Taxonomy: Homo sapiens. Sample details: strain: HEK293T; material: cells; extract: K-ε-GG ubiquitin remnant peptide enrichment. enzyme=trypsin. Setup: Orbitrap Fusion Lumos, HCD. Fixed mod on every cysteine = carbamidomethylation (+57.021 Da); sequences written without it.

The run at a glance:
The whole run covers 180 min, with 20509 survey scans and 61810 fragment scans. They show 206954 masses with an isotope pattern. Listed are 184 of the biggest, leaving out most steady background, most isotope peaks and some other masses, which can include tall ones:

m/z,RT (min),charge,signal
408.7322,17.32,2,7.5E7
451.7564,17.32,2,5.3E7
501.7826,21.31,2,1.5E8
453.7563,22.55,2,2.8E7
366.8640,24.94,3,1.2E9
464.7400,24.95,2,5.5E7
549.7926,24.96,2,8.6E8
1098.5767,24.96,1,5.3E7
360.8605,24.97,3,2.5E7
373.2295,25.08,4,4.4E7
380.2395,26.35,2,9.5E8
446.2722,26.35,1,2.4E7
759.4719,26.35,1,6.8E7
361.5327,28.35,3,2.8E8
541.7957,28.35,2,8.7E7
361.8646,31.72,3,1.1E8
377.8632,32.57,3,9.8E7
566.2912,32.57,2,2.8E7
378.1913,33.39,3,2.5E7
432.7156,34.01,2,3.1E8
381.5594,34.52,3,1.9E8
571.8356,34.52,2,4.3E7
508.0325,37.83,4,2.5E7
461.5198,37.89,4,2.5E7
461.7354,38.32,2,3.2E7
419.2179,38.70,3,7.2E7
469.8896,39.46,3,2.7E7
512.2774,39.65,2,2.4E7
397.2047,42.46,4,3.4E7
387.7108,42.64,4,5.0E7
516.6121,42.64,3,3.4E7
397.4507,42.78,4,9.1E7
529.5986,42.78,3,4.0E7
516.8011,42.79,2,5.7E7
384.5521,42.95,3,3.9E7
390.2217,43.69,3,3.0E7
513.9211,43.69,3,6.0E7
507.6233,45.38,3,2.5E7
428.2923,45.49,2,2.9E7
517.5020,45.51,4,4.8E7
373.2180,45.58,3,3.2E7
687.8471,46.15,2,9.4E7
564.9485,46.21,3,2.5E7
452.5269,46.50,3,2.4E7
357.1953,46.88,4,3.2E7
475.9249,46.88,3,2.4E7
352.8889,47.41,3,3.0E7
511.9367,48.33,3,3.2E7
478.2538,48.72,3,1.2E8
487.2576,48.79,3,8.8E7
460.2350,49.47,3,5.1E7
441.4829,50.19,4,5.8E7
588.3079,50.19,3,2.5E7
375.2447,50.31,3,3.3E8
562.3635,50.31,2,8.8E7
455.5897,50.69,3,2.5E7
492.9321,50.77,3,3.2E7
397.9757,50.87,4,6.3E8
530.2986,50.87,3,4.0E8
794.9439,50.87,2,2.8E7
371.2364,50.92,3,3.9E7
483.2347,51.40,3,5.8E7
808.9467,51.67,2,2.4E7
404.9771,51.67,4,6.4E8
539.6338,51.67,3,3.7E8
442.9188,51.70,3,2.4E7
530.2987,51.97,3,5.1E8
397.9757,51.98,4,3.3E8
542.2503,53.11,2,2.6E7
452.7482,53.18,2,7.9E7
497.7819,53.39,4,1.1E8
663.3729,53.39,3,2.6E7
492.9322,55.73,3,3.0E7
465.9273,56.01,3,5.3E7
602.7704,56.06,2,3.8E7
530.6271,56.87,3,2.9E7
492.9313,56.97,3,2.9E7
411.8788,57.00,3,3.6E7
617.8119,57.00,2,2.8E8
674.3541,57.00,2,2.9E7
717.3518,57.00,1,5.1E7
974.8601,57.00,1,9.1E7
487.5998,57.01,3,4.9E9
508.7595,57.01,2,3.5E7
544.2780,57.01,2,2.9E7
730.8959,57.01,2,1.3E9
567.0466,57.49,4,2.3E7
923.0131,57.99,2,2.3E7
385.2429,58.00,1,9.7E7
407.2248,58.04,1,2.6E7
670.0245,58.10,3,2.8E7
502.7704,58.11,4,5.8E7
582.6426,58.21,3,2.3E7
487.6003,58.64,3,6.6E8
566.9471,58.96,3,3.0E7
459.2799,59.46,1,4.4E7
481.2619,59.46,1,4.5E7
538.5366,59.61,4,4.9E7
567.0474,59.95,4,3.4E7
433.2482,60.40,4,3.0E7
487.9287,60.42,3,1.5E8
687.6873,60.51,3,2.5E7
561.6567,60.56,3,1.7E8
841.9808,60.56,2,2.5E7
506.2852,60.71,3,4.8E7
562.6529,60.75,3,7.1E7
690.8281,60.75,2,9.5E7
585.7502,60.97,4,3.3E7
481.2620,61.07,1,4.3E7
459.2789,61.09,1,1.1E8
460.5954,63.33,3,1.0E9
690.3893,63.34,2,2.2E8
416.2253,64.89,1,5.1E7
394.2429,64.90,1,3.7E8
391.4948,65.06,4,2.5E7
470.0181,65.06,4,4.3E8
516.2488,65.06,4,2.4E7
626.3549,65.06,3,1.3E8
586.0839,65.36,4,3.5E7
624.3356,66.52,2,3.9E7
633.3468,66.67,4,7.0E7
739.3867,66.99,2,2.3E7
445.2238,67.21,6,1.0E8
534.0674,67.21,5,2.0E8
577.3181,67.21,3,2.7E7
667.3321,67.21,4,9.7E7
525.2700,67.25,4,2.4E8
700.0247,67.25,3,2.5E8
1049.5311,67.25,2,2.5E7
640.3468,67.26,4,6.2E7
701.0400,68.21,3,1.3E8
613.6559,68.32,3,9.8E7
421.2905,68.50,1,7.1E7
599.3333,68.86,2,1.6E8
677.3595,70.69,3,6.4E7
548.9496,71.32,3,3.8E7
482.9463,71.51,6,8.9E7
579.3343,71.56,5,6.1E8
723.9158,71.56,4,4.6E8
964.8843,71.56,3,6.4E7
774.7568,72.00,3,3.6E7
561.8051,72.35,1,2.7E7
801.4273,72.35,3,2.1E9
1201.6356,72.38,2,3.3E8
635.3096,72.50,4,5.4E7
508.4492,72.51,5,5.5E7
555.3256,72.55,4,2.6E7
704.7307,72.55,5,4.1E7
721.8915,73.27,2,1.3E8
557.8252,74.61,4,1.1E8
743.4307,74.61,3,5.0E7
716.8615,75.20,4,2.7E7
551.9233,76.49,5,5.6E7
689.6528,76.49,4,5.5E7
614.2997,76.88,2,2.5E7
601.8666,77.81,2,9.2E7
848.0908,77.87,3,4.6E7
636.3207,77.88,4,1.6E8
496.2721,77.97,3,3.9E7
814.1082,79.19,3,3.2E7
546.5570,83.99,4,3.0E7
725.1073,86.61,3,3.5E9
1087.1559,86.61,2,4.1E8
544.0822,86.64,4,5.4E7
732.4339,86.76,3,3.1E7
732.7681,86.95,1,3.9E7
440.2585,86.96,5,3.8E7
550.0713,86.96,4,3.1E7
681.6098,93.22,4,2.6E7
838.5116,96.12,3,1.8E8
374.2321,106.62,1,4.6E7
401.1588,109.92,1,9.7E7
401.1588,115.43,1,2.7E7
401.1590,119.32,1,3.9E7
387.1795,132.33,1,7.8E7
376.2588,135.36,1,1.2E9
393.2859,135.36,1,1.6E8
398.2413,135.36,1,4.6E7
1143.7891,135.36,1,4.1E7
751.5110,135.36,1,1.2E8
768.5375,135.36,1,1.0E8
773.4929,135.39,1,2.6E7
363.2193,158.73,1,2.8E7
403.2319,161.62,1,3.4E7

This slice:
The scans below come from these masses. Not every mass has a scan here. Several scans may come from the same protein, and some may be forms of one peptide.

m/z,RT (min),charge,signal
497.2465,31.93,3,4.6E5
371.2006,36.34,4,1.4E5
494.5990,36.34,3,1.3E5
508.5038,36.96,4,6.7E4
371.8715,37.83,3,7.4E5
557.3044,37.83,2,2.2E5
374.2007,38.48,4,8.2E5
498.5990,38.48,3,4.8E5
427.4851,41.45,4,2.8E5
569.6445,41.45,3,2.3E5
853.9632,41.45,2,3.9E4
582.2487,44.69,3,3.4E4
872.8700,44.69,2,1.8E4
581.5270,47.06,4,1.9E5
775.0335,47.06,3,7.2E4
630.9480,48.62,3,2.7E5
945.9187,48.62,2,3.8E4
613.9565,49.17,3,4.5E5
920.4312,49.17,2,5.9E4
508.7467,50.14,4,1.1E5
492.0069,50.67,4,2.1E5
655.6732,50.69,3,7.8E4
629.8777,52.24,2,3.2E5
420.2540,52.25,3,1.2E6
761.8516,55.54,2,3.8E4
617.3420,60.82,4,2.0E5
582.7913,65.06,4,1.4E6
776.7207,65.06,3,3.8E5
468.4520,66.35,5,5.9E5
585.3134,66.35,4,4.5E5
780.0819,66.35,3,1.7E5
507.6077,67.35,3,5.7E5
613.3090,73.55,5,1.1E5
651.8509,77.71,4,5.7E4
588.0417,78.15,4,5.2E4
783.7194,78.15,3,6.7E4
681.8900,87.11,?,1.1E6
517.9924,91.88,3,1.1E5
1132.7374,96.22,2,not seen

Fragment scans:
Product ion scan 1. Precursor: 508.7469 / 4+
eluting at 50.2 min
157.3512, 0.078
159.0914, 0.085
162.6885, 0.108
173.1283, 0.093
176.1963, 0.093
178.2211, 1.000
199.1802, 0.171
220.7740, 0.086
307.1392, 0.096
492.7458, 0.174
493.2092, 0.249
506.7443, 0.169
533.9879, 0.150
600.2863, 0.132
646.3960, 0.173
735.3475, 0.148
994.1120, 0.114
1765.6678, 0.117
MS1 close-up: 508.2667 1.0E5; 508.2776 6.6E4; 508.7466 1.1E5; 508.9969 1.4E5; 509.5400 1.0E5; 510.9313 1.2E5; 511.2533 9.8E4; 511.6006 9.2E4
Proposed peptides:
- NRPHICSFWVK[GG]GECK (90%)
From: Pre-mRNA-splicing factor RBM22 (RBM22, Q9NW64)
Fragment annotation: y4 (493.2092); b8++ (506.7443); y5 (735.3475); y2 (307.1392); imm W (159.0914)

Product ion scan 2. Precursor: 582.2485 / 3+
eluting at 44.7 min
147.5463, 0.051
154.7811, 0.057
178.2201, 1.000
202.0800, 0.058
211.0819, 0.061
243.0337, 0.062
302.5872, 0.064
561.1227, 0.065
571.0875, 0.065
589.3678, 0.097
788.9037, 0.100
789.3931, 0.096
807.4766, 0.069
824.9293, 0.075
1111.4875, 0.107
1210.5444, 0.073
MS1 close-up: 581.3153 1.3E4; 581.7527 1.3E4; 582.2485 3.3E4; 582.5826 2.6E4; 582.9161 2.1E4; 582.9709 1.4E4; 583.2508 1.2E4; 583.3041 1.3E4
Proposed peptides:
- NSMDSVDSCCSLK[GG]K (85%)
From: A-kinase anchor protein 1, mitochondrial (AKAP1, Q92667)
Fragment annotation: y8 (1111.4875); y4 (589.3678); y9 (1210.5444); b2 (202.0800)

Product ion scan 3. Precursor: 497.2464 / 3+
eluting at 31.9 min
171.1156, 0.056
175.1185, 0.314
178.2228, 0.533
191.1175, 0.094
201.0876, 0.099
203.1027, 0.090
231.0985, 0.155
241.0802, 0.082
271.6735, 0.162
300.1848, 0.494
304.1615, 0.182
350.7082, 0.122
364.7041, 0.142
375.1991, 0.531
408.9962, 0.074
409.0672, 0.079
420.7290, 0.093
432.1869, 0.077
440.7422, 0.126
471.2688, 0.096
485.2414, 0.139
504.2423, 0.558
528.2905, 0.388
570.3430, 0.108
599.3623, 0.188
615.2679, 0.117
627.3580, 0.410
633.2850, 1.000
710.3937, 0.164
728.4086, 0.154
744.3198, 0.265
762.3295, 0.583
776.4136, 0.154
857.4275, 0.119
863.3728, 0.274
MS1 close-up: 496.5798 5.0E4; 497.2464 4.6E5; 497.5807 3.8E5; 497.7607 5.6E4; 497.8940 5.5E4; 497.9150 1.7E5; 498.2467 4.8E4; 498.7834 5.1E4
Proposed peptides:
- RK[GG]EVTEEEAER (99%)
From: Centrosomal protein of 131 kDa (CEP131, Q9UPN4)
Fragment annotation: y5 (633.2850); y6 (762.3295); y4 (504.2423); y3 (375.1991); b4 (627.3580); b3 (528.2905); y1 (175.1185); y7 (863.3728); y6-H2O (744.3198); a4 (599.3623); y2 (304.1615); b5-H2O (710.3937); int. TE (231.0985); b5 (728.4086); b5++ (364.7041); b7-NH3++ (485.2414); y5-H2O (615.2679); int. EA (201.0876); int. TE-CO (203.1027); y7++ (432.1869)

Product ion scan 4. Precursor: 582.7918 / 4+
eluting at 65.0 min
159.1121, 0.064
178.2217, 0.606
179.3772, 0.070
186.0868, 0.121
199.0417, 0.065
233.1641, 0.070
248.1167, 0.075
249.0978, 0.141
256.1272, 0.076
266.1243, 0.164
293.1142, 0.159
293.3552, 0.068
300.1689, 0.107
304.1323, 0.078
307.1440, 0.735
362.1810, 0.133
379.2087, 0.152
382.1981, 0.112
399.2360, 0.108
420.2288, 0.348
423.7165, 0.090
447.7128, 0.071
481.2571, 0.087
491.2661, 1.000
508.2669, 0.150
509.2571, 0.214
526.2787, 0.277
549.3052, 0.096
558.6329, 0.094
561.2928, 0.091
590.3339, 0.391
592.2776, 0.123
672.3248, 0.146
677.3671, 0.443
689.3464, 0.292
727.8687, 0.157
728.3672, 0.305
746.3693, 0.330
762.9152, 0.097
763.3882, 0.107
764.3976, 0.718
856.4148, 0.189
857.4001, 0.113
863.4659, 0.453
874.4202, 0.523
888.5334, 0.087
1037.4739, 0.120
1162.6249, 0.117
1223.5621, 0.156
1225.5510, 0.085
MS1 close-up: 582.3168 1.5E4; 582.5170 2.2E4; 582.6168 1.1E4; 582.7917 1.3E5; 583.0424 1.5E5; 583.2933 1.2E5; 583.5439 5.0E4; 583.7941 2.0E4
Proposed peptides:
- QHLFYGQYEGK[GG]VSSVALCK (99%)
From: Importin-9 (IPO9, Q96P70)
Fragment annotation: y4 (491.2661); y2 (307.1440); y7 (764.3976); b7 (874.4202); y8 (863.4659); y6 (677.3671); y5 (590.3339); y3 (420.2288); b6 (746.3693); b5 (689.3464); b4 (526.2787); b4-NH3 (509.2571); b7-H2O (856.4148); b2 (266.1243); int. YE (293.1142); y12++ (727.8687); b10 (1223.5621); b3 (379.2087); b4-H2O (508.2669); b2-NH3 (249.0978); b3-NH3 (362.1810); int. YEGK[GG] (592.2776); int. GQ (186.0868); b8 (1037.4739); y10 (1162.6249); b7-NH3 (857.4001); int. GK[GG]V (399.2360); int. GK[GG] (300.1689); b2-H2O (248.1167)

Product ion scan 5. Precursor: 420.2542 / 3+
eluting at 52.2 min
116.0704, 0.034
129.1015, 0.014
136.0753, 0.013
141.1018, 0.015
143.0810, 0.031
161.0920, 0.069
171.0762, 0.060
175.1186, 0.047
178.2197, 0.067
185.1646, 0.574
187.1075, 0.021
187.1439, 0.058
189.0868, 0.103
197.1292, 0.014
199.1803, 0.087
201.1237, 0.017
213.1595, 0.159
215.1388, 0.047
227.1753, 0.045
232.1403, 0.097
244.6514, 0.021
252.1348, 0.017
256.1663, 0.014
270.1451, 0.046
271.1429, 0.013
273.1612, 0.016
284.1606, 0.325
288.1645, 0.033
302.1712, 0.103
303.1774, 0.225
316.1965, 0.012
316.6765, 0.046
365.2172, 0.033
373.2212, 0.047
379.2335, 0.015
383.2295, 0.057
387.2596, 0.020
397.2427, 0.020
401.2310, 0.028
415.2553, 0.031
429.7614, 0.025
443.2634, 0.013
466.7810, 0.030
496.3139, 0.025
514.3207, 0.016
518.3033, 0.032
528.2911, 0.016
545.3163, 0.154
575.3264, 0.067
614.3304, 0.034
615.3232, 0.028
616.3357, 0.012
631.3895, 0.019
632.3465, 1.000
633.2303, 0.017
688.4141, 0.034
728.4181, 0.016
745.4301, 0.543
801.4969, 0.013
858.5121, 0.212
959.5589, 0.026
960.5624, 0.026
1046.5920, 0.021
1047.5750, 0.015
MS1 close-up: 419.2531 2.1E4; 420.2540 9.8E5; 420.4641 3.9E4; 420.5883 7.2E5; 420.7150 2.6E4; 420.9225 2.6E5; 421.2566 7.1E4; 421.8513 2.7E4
Proposed peptides:
- LVSTLISK[GG]AGR (99%)
From: Importin-9 (IPO9, Q96P70)
Fragment annotation: y5 (632.3465); a2 (185.1646); y6 (745.4301); int. STL-H2O (284.1606); y3 (303.1774); y7 (858.5121); b2 (213.1595); y4 (545.3163); int. ST (189.0868); int. STL (302.1712); y2 (232.1403); int. LI-CO (199.1803); int. ST-CO (161.0920); int. ST-H2O (171.0762); int. TL-CO (187.1439); b4-H2O (383.2295); int. TL (215.1388); y6++ (373.2212); y1 (175.1186); y5++ (316.6765); int. LI (227.1753); y5-H2O (614.3304); int. STLI (415.2553); y5-NH3 (615.3232); y8 13C (960.5624); y8 (959.5589); b5-H2O (496.3139); y7++ (429.7614); int. VS (187.1075); y9 (1046.5920); int. IS (201.1237); b5 (514.3207); y4++ (273.1612); y4-NH3 (528.2911); int. TL-H2O (197.1292); int. ISK[GG] (443.2634)

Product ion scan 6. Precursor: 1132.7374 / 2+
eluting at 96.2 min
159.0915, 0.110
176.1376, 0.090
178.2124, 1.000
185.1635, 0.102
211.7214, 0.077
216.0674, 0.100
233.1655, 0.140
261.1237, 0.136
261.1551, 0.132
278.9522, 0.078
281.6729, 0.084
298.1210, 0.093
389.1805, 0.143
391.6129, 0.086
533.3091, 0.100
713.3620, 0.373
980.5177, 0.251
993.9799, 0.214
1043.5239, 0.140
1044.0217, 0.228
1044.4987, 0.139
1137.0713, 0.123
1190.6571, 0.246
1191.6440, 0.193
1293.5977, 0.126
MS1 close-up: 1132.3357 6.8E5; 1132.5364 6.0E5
Proposed peptides: no reliable match

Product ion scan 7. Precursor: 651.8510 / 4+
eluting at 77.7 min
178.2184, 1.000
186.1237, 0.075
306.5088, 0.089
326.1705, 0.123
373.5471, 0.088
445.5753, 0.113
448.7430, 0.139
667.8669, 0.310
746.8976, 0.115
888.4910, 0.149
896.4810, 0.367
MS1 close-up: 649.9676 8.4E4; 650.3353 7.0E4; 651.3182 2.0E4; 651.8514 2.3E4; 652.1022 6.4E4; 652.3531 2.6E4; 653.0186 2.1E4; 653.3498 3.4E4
Proposed peptides:
- TPSSK[GG]PSISLSAPDILPLHCTIR (60%)
From: Ras-associating and dilute domain-containing protein (RADIL, Q96JH8), if the peptide is right
Fragment annotation: y7 (896.4810); y11++ (667.8669); y7++ (448.7430); int. PDI (326.1705); y13++ (746.8976); y11+++ (445.5753); y3-H2O++ (186.1237)

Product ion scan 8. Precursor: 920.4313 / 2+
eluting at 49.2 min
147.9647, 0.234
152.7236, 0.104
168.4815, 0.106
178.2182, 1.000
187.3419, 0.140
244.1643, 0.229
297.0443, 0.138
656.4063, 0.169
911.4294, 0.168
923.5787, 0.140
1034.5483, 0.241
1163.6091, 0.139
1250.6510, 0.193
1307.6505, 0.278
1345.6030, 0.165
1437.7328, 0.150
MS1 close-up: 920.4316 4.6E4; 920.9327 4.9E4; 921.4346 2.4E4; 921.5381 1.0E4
Proposed peptides:
- AATCEGSESSGFGK[GG]LPK (90%)
From: Centrosomal protein of 131 kDa (CEP131, Q9UPN4)
Fragment annotation: y12 (1307.6505); y9 (1034.5483); y2 (244.1643); y11 (1250.6510); y5 (656.4063); parent-H2O++ (911.4294); y10 (1163.6091)

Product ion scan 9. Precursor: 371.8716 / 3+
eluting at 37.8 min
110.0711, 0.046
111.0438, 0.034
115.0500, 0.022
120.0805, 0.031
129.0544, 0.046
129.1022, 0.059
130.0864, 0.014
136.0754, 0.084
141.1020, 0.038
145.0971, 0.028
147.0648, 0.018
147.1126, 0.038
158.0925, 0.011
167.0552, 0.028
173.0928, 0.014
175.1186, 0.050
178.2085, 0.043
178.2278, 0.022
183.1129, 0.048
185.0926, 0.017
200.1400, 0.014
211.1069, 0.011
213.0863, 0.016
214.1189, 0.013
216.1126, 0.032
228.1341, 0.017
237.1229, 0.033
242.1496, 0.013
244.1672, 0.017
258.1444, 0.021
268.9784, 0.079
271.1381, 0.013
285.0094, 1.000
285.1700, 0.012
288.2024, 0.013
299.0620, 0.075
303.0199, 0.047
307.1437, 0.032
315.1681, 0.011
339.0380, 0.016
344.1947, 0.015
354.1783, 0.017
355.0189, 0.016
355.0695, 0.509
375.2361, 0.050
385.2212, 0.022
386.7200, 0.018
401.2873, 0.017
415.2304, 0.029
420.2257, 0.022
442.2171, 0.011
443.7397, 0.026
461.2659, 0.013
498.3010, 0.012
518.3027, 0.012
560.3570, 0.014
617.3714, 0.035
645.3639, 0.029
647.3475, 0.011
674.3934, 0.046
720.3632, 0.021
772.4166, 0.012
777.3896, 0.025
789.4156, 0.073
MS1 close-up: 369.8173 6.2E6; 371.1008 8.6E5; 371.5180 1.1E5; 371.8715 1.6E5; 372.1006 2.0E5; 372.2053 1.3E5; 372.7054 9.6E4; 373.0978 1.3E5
Proposed peptides:
- LNPDGK[GG]SIR (90%)
From: DnaJ homolog subfamily B member 1 (DNAJB1, P25685)
Fragment annotation: y6 (789.4156); y3 (375.2361); y1 (175.1186); y5 (674.3934); y4 (617.3714); y7++ (443.7397); b2 (228.1341); a2 (200.1400); y2 (288.2024); y1-NH3 (158.0925); b2-NH3 (211.1069)

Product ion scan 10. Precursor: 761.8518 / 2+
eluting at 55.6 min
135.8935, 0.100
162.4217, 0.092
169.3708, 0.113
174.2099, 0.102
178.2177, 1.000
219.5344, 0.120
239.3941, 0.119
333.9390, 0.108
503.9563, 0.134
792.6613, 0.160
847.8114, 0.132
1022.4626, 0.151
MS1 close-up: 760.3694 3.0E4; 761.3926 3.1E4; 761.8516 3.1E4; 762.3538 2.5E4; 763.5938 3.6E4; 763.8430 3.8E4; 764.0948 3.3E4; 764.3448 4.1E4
Proposed peptides:
- SLNWEEMEK[GG]SR (60%)
From: Proteasome assembly chaperone 2 (PSMG2, Q969U7), if the peptide is right
Fragment annotation: y7 (1022.4626)

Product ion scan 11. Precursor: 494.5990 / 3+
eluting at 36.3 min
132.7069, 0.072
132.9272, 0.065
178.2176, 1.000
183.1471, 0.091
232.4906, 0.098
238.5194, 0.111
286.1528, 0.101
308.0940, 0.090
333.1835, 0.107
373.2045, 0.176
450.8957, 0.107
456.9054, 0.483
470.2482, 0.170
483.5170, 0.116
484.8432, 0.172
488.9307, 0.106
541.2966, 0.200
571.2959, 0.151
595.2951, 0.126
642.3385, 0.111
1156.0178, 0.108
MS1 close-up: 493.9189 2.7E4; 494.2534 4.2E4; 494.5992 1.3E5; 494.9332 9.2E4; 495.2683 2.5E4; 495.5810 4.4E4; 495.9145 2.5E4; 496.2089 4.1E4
Proposed peptides:
- LPK[GG]NVSSATHSAR (90%)
From: Centrosomal protein of 131 kDa (CEP131, Q9UPN4)
Fragment annotation: y12+++ (456.9054); y4 (470.2482); y5 (571.2959); y6 (642.3385); y3 (333.1835); parent-NH3+++ (488.9307); y5++ (286.1528); a2 (183.1471)

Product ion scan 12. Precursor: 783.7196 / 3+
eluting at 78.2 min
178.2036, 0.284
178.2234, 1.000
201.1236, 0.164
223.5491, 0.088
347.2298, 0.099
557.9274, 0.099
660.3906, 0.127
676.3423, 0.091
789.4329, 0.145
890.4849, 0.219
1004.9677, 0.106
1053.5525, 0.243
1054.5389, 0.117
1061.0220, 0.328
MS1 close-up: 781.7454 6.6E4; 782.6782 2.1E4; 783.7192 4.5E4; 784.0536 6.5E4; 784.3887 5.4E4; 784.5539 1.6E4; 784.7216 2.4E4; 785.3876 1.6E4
Proposed peptides:
- EVLK[GG]EHEWMYTEALESLK (90%)
From: SWI/SNF-related matrix-associated actin-dependent regulator of chromatin subfamily A containing DEAD/H box 1 (SMARCAD1, Q9H4L7)
Fragment annotation: y16++ (1061.0220); y9 (1053.5525); y8 (890.4849); a2 (201.1236); y7 (789.4329); y6 (660.3906); y3 (347.2298)

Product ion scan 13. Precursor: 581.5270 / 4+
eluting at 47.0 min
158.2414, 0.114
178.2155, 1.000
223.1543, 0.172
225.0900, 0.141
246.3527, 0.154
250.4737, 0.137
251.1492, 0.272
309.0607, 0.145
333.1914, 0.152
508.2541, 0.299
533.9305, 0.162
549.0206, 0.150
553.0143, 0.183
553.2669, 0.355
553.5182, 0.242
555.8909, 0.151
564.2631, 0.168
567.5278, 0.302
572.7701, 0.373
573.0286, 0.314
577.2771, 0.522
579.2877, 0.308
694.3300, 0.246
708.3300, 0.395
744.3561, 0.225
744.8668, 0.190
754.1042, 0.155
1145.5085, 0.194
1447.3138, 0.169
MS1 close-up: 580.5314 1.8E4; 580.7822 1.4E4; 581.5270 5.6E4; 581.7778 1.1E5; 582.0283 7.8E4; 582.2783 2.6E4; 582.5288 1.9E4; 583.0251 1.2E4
Proposed peptides:
- HLQEAEQTK[GG]NSGTEHWWK (90%)
From: Importin-9 (IPO9, Q96P70)
Fragment annotation: parent-NH3++++ (577.2771); b6 (708.3300); y9++ (572.7701); b5 (579.2877); b4 (508.2541); b2 (251.1492); y11++ (744.3561); a2 (223.1543); y2 (333.1914)

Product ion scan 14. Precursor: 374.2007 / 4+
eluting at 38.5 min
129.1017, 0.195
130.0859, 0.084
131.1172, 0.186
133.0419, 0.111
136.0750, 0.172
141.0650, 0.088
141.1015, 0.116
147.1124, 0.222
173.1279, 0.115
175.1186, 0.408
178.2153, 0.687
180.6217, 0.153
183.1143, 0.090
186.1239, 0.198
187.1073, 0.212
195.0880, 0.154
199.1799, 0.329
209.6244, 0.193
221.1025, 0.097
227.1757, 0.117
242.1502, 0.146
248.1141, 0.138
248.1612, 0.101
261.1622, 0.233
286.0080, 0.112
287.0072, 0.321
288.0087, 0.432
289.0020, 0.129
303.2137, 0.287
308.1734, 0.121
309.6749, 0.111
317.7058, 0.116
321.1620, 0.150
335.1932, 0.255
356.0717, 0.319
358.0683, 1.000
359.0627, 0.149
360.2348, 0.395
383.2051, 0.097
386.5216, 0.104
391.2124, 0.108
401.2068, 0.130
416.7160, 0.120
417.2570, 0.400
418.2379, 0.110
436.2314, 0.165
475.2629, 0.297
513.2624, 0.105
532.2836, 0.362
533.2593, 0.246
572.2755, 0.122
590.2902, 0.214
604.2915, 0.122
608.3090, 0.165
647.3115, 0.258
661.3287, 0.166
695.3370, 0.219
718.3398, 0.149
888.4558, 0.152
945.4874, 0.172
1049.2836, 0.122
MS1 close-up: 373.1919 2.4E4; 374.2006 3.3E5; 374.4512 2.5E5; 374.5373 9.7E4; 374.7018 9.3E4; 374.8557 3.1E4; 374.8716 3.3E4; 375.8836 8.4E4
Proposed peptides:
- LLQHGINADDK[GG]R (99%)
From: Importin-9 (IPO9, Q96P70)
Fragment annotation: y1 (175.1186); y2 (417.2570); y3 (532.2836); a2 (199.1799); b4-NH3 (475.2629); y4 (647.3115); b2 (227.1757)

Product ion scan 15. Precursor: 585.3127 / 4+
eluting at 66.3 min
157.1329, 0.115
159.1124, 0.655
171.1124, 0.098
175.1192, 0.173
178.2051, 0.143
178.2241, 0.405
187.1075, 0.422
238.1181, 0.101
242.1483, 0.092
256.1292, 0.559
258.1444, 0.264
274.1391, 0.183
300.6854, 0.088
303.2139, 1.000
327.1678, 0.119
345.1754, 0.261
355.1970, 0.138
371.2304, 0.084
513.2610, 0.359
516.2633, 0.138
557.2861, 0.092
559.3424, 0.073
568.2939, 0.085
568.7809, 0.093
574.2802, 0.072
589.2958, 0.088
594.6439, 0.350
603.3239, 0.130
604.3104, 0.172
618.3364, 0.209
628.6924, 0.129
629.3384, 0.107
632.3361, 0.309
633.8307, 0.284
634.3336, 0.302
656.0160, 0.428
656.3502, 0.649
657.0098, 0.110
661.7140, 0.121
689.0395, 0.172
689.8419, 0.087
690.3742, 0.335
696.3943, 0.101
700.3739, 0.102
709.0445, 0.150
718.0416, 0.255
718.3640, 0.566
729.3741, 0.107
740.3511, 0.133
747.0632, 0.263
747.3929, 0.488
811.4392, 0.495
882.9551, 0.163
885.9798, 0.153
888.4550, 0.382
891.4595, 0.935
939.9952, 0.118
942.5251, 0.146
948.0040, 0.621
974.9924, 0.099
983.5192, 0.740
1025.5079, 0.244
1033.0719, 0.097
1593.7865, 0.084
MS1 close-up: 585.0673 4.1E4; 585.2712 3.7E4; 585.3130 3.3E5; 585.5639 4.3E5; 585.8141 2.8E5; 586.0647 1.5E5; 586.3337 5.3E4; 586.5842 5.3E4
Proposed peptides:
- VSSVALCK[GG]LLQHGINADDKR (99%)
From: Importin-9 (IPO9, Q96P70)
Fragment annotation: y2 (303.2139); y14++ (891.4595); y16++ (983.5192); a2 (159.1124); y16+++ 13C (656.3502); y15++ (948.0040); b3-H2O (256.1292); y13++ (811.4392); y19+++ 13C (747.3929); y16+++ (656.0160); b2 (187.1075); y8 (888.4550); y9++ (513.2610); y14+++ (594.6439); y12++ (690.3742); y15+++ (632.3361); y11++ 13C (634.3336); y11++ (633.8307); int. SVA (258.1444); y19+++ (747.0632); int. SSVA (345.1754); y18+++ (718.0416); y9 (1025.5079); b3 (274.1391); y1 (175.1192); y5 (604.3104); y17+++ (689.0395); y14-NH3++ (882.9551); int. LCK[GG] (516.2633); b4-H2O (355.1970); y16-NH3++ (974.9924); int. VA (171.1124); y10-NH3++ (568.7809); int. LQ (242.1483); int. SVAL (371.2304)

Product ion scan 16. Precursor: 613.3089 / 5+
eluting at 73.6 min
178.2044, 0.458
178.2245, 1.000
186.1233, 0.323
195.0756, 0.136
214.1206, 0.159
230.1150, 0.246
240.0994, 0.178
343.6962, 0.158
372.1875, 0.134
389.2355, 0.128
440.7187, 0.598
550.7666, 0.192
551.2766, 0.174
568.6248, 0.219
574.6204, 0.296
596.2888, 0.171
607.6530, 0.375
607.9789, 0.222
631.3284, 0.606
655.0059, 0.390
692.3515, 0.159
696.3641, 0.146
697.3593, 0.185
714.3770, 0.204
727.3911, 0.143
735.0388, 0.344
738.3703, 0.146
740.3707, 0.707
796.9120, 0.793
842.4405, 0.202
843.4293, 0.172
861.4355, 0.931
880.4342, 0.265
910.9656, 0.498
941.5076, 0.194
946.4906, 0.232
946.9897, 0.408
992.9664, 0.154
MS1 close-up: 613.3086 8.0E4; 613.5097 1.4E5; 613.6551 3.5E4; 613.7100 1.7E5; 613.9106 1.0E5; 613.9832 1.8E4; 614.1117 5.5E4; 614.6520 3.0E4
Proposed peptides:
- TQK[GG]EIEQEAAVELSQLRDPQHDLDR (90%)
From: Cytochrome b-c1 complex subunit Rieske, mitochondrial (UQCRFS1, P47985)
Fragment annotation: y14++ (861.4355); y13++ (796.9120); y12++ (740.3707); y16+++ (631.3284); y7++ (440.7187); y15++ (910.9656); y16++ 13C (946.9897); y17+++ (655.0059); y15+++ (607.6530); y14+++ (574.6204); y7 (880.4342); b2 (230.1150); y16++ (946.4906); b5 (714.3770); b8++ (550.7666); b5-NH3 (697.3593); b6 (843.4293); b5-H2O (696.3641); int. K[GG]E (372.1875)

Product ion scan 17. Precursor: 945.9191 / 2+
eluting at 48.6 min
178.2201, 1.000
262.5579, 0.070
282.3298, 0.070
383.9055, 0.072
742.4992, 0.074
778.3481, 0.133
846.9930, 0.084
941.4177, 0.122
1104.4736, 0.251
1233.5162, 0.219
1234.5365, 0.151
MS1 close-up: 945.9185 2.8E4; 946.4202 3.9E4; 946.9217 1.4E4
Proposed peptides:
- SDVNK[GG]EYYTQNMER (90%)
From: Pre-mRNA-splicing factor RBM22 (RBM22, Q9NW64)
Fragment annotation: y8 (1104.4736); y9 (1233.5162); y6 (778.3481); y7 (941.4177)

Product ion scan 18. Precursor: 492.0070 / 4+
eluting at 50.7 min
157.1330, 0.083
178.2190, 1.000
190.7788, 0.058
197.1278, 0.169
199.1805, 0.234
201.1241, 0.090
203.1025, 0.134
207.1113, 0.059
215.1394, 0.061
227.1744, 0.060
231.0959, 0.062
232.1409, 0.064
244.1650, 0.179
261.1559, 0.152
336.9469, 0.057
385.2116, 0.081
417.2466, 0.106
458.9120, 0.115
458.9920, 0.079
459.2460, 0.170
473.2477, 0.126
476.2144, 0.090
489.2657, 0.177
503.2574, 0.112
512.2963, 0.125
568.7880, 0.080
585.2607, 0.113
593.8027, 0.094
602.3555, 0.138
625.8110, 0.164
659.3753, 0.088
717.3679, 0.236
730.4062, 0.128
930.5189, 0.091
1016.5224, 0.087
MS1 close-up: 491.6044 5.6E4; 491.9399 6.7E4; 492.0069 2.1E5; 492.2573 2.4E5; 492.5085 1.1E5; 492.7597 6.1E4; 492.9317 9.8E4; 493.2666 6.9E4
Proposed peptides:
- QLIEAHEQGK[GG]DIDLNK (90%)
From: Elongator complex protein 3 (ELP3, Q9H9T3)
Fragment annotation: y6 (717.3679); y4 (489.2657); y2 (261.1559); y5 (602.3555); y8 (1016.5224)

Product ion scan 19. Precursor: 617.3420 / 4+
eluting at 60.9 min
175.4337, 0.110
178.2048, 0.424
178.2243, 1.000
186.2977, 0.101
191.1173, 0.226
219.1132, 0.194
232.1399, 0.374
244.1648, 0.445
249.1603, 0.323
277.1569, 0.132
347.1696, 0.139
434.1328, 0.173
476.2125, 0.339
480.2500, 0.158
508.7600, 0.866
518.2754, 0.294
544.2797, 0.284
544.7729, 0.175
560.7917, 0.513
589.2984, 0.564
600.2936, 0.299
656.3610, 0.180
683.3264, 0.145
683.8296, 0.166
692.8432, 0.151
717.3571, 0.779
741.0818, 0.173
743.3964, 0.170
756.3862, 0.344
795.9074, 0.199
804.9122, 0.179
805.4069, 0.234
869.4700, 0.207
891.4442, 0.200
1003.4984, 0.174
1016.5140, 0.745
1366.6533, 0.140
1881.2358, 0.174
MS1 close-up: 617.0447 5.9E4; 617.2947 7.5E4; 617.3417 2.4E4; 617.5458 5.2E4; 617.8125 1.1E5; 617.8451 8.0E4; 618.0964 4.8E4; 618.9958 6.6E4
Proposed peptides: not identified

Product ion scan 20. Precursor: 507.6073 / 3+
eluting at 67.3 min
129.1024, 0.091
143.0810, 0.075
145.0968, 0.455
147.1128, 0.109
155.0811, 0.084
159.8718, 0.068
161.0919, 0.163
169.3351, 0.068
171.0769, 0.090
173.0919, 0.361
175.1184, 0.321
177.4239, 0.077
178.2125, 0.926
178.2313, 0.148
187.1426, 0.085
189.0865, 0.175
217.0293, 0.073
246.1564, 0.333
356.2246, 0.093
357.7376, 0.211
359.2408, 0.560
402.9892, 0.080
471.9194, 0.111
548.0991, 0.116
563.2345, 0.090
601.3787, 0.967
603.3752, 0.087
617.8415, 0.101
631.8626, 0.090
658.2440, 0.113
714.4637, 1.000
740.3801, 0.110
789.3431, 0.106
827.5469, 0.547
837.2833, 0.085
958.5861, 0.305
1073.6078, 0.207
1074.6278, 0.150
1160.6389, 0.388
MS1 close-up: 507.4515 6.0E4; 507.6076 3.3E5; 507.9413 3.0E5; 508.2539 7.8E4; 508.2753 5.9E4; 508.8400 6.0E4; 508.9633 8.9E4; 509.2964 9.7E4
Proposed peptides:
- ATSTSDMLLK[GG]LAR (99%)
From: Pre-mRNA-splicing factor RBM22 (RBM22, Q9NW64)
Fragment annotation: y5 (714.4637); y4 (601.3787); y3 (359.2408); y6 (827.5469); a2 (145.0968); y9 (1160.6389); b2 (173.0919); y2 (246.1564); y1 (175.1184); y7 (958.5861); y5++ (357.7376); y8 (1073.6078); int. TS (189.0865); int. TS-CO (161.0919); b8-H2O (789.3431); int. TS-H2O (171.0769); b6 (563.2345); b2-H2O (155.0811)

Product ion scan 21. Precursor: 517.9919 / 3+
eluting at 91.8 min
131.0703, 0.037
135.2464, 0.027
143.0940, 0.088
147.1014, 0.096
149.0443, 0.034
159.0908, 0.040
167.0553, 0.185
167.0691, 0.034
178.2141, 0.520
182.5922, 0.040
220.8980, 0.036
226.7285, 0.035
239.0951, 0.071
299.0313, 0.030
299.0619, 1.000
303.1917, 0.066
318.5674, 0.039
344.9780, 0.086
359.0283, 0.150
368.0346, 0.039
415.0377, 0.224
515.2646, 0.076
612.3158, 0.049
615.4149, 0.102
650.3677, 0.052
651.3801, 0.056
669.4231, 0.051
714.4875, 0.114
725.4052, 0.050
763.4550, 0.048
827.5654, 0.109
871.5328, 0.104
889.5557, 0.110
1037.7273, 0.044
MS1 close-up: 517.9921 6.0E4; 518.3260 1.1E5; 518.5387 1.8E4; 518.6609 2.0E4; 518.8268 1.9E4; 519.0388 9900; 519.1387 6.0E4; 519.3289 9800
Proposed peptides:
- WTNIPLLVKILK[GG] (80%)
- WTNIPLLVK[GG]ILK (10%)
Same sequence; the site is what is uncertain.
From: Importin-9 (IPO9, Q96P70)
Fragment annotation for the first candidate: y5 (714.4875); y6 (827.5654); y4 (615.4149); b4 (515.2646); b6 (725.4052); b5 (612.3158); y8 (1037.7273); imm W (159.0908)

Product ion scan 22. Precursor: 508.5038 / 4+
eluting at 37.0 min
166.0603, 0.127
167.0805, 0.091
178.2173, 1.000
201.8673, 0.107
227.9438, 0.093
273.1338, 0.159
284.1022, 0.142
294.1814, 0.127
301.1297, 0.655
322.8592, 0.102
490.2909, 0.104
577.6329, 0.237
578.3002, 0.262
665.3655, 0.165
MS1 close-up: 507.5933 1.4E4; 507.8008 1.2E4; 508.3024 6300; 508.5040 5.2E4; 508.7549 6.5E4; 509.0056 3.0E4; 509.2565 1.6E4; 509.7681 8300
Proposed peptides:
- YHPDKNKEPGAEEK[GG]FK (50%)
- YHPDK[GG]NKEPGAEEKFK (5%)
Same sequence; the site is what is uncertain.
From: DnaJ homolog subfamily B member 1 (DNAJB1, P25685), if the peptide is right
Fragment annotation for the first candidate: b2 (301.1297); y14+++ (577.6329); y4 (665.3655); a2 (273.1338); y2 (294.1814)

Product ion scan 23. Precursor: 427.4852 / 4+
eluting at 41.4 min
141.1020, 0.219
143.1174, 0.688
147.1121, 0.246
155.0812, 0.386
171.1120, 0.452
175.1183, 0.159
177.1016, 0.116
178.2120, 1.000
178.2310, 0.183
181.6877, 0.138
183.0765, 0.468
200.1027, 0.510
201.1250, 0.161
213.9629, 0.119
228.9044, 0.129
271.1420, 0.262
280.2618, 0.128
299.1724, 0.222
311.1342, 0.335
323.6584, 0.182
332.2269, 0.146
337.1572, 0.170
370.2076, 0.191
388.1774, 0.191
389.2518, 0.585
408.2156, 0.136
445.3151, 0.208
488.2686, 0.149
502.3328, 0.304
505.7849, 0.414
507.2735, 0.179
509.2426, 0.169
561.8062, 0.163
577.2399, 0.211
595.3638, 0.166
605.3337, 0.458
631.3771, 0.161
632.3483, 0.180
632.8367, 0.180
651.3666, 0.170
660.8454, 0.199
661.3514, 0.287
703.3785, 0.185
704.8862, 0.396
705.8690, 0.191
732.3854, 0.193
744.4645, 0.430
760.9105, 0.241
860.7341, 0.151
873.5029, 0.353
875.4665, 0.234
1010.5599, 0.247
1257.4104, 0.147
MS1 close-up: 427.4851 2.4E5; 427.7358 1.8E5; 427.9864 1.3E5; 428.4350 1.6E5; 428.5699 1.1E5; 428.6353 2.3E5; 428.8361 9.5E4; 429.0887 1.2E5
Proposed peptides:
- VAQAQAQHELEIK[GG]K (99%)
From: Centrosomal protein of 131 kDa (CEP131, Q9UPN4)
Fragment annotation: a2 (143.1174); y2 (389.2518); y9++ (605.3337); b2 (171.1120); y5 (744.4645); y7++ (505.7849); y11++ (704.8862); y6 (873.5029); y3 (502.3328); y10-NH3++ 13C (661.3514); int. AQA (271.1420); y7 (1010.5599); y1 (147.1121); b3 (299.1724); y10-NH3++ (660.8454); b4 (370.2076); y4 (631.3771)

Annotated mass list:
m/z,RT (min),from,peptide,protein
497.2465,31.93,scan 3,RK[GG]EVTEEEAER,CEP131
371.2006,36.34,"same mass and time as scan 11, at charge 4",LPK[GG]NVSSATHSAR,CEP131
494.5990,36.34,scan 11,LPK[GG]NVSSATHSAR,CEP131
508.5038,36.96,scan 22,YHPDKNKEPGAEEK[GG]FK (uncertain),"DNAJB1, if the peptide is right"
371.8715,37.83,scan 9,LNPDGK[GG]SIR,DNAJB1
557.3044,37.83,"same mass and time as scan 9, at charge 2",LNPDGK[GG]SIR,DNAJB1
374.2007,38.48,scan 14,LLQHGINADDK[GG]R,IPO9
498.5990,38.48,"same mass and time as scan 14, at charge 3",LLQHGINADDK[GG]R,IPO9
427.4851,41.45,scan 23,VAQAQAQHELEIK[GG]K,CEP131
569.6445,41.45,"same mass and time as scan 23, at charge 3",VAQAQAQHELEIK[GG]K,CEP131
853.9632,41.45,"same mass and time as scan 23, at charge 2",VAQAQAQHELEIK[GG]K,CEP131
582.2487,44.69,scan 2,NSMDSVDSCCSLK[GG]K,AKAP1
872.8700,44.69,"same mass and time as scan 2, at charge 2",NSMDSVDSCCSLK[GG]K,AKAP1
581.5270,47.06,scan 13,HLQEAEQTK[GG]NSGTEHWWK,IPO9
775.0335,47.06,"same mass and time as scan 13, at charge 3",HLQEAEQTK[GG]NSGTEHWWK,IPO9
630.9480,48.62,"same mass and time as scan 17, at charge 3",SDVNK[GG]EYYTQNMER,RBM22
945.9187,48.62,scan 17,SDVNK[GG]EYYTQNMER,RBM22
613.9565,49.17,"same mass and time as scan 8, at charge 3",AATCEGSESSGFGK[GG]LPK,CEP131
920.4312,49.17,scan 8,AATCEGSESSGFGK[GG]LPK,CEP131
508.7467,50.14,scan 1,NRPHICSFWVK[GG]GECK,RBM22
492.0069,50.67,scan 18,QLIEAHEQGK[GG]DIDLNK,ELP3
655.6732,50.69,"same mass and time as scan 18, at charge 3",QLIEAHEQGK[GG]DIDLNK,ELP3
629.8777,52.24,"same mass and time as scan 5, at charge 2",LVSTLISK[GG]AGR,IPO9
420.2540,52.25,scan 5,LVSTLISK[GG]AGR,IPO9
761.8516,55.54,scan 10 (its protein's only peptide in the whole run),SLNWEEMEK[GG]SR (uncertain),"PSMG2, if the peptide is right (rests on one peptide)"
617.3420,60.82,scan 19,no label,-
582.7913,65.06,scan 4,QHLFYGQYEGK[GG]VSSVALCK,IPO9
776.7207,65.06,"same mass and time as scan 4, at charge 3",QHLFYGQYEGK[GG]VSSVALCK,IPO9
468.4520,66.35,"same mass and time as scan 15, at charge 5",VSSVALCK[GG]LLQHGINADDKR,IPO9
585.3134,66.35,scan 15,VSSVALCK[GG]LLQHGINADDKR,IPO9
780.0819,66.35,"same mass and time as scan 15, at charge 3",VSSVALCK[GG]LLQHGINADDKR,IPO9
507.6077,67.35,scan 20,ATSTSDMLLK[GG]LAR,RBM22
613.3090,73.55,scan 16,TQK[GG]EIEQEAAVELSQLRDPQHDLDR,UQCRFS1
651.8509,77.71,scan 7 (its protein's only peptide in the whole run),TPSSK[GG]PSISLSAPDILPLHCTIR (uncertain),"RADIL, if the peptide is right (rests on one peptide)"
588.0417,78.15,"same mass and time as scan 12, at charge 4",EVLK[GG]EHEWMYTEALESLK,SMARCAD1
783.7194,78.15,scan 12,EVLK[GG]EHEWMYTEALESLK,SMARCAD1
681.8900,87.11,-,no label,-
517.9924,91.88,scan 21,WTNIPLLVKILK[GG] (site uncertain),IPO9
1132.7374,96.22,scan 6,no label,-

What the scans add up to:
- Scans 1, 17 and 20: 3 peptides of Pre-mRNA-splicing factor RBM22 (RBM22, Q9NW64). These scans cover residues 110-123, 140-152 and 160-174 of its 420 residues.
- Scans 3, 8, 11 and 23: 4 peptides of Centrosomal protein of 131 kDa (CEP131, Q9UPN4). These scans cover residues 215-241, 253-263 and 666-679 of its 1083 residues.
- Scans 4, 5, 13, 14, 15 and 21: 6 peptides of Importin-9 (IPO9, Q96P70). These scans cover residues 428-445, 766-776, 847-877 and 908-919 of its 1041 residues.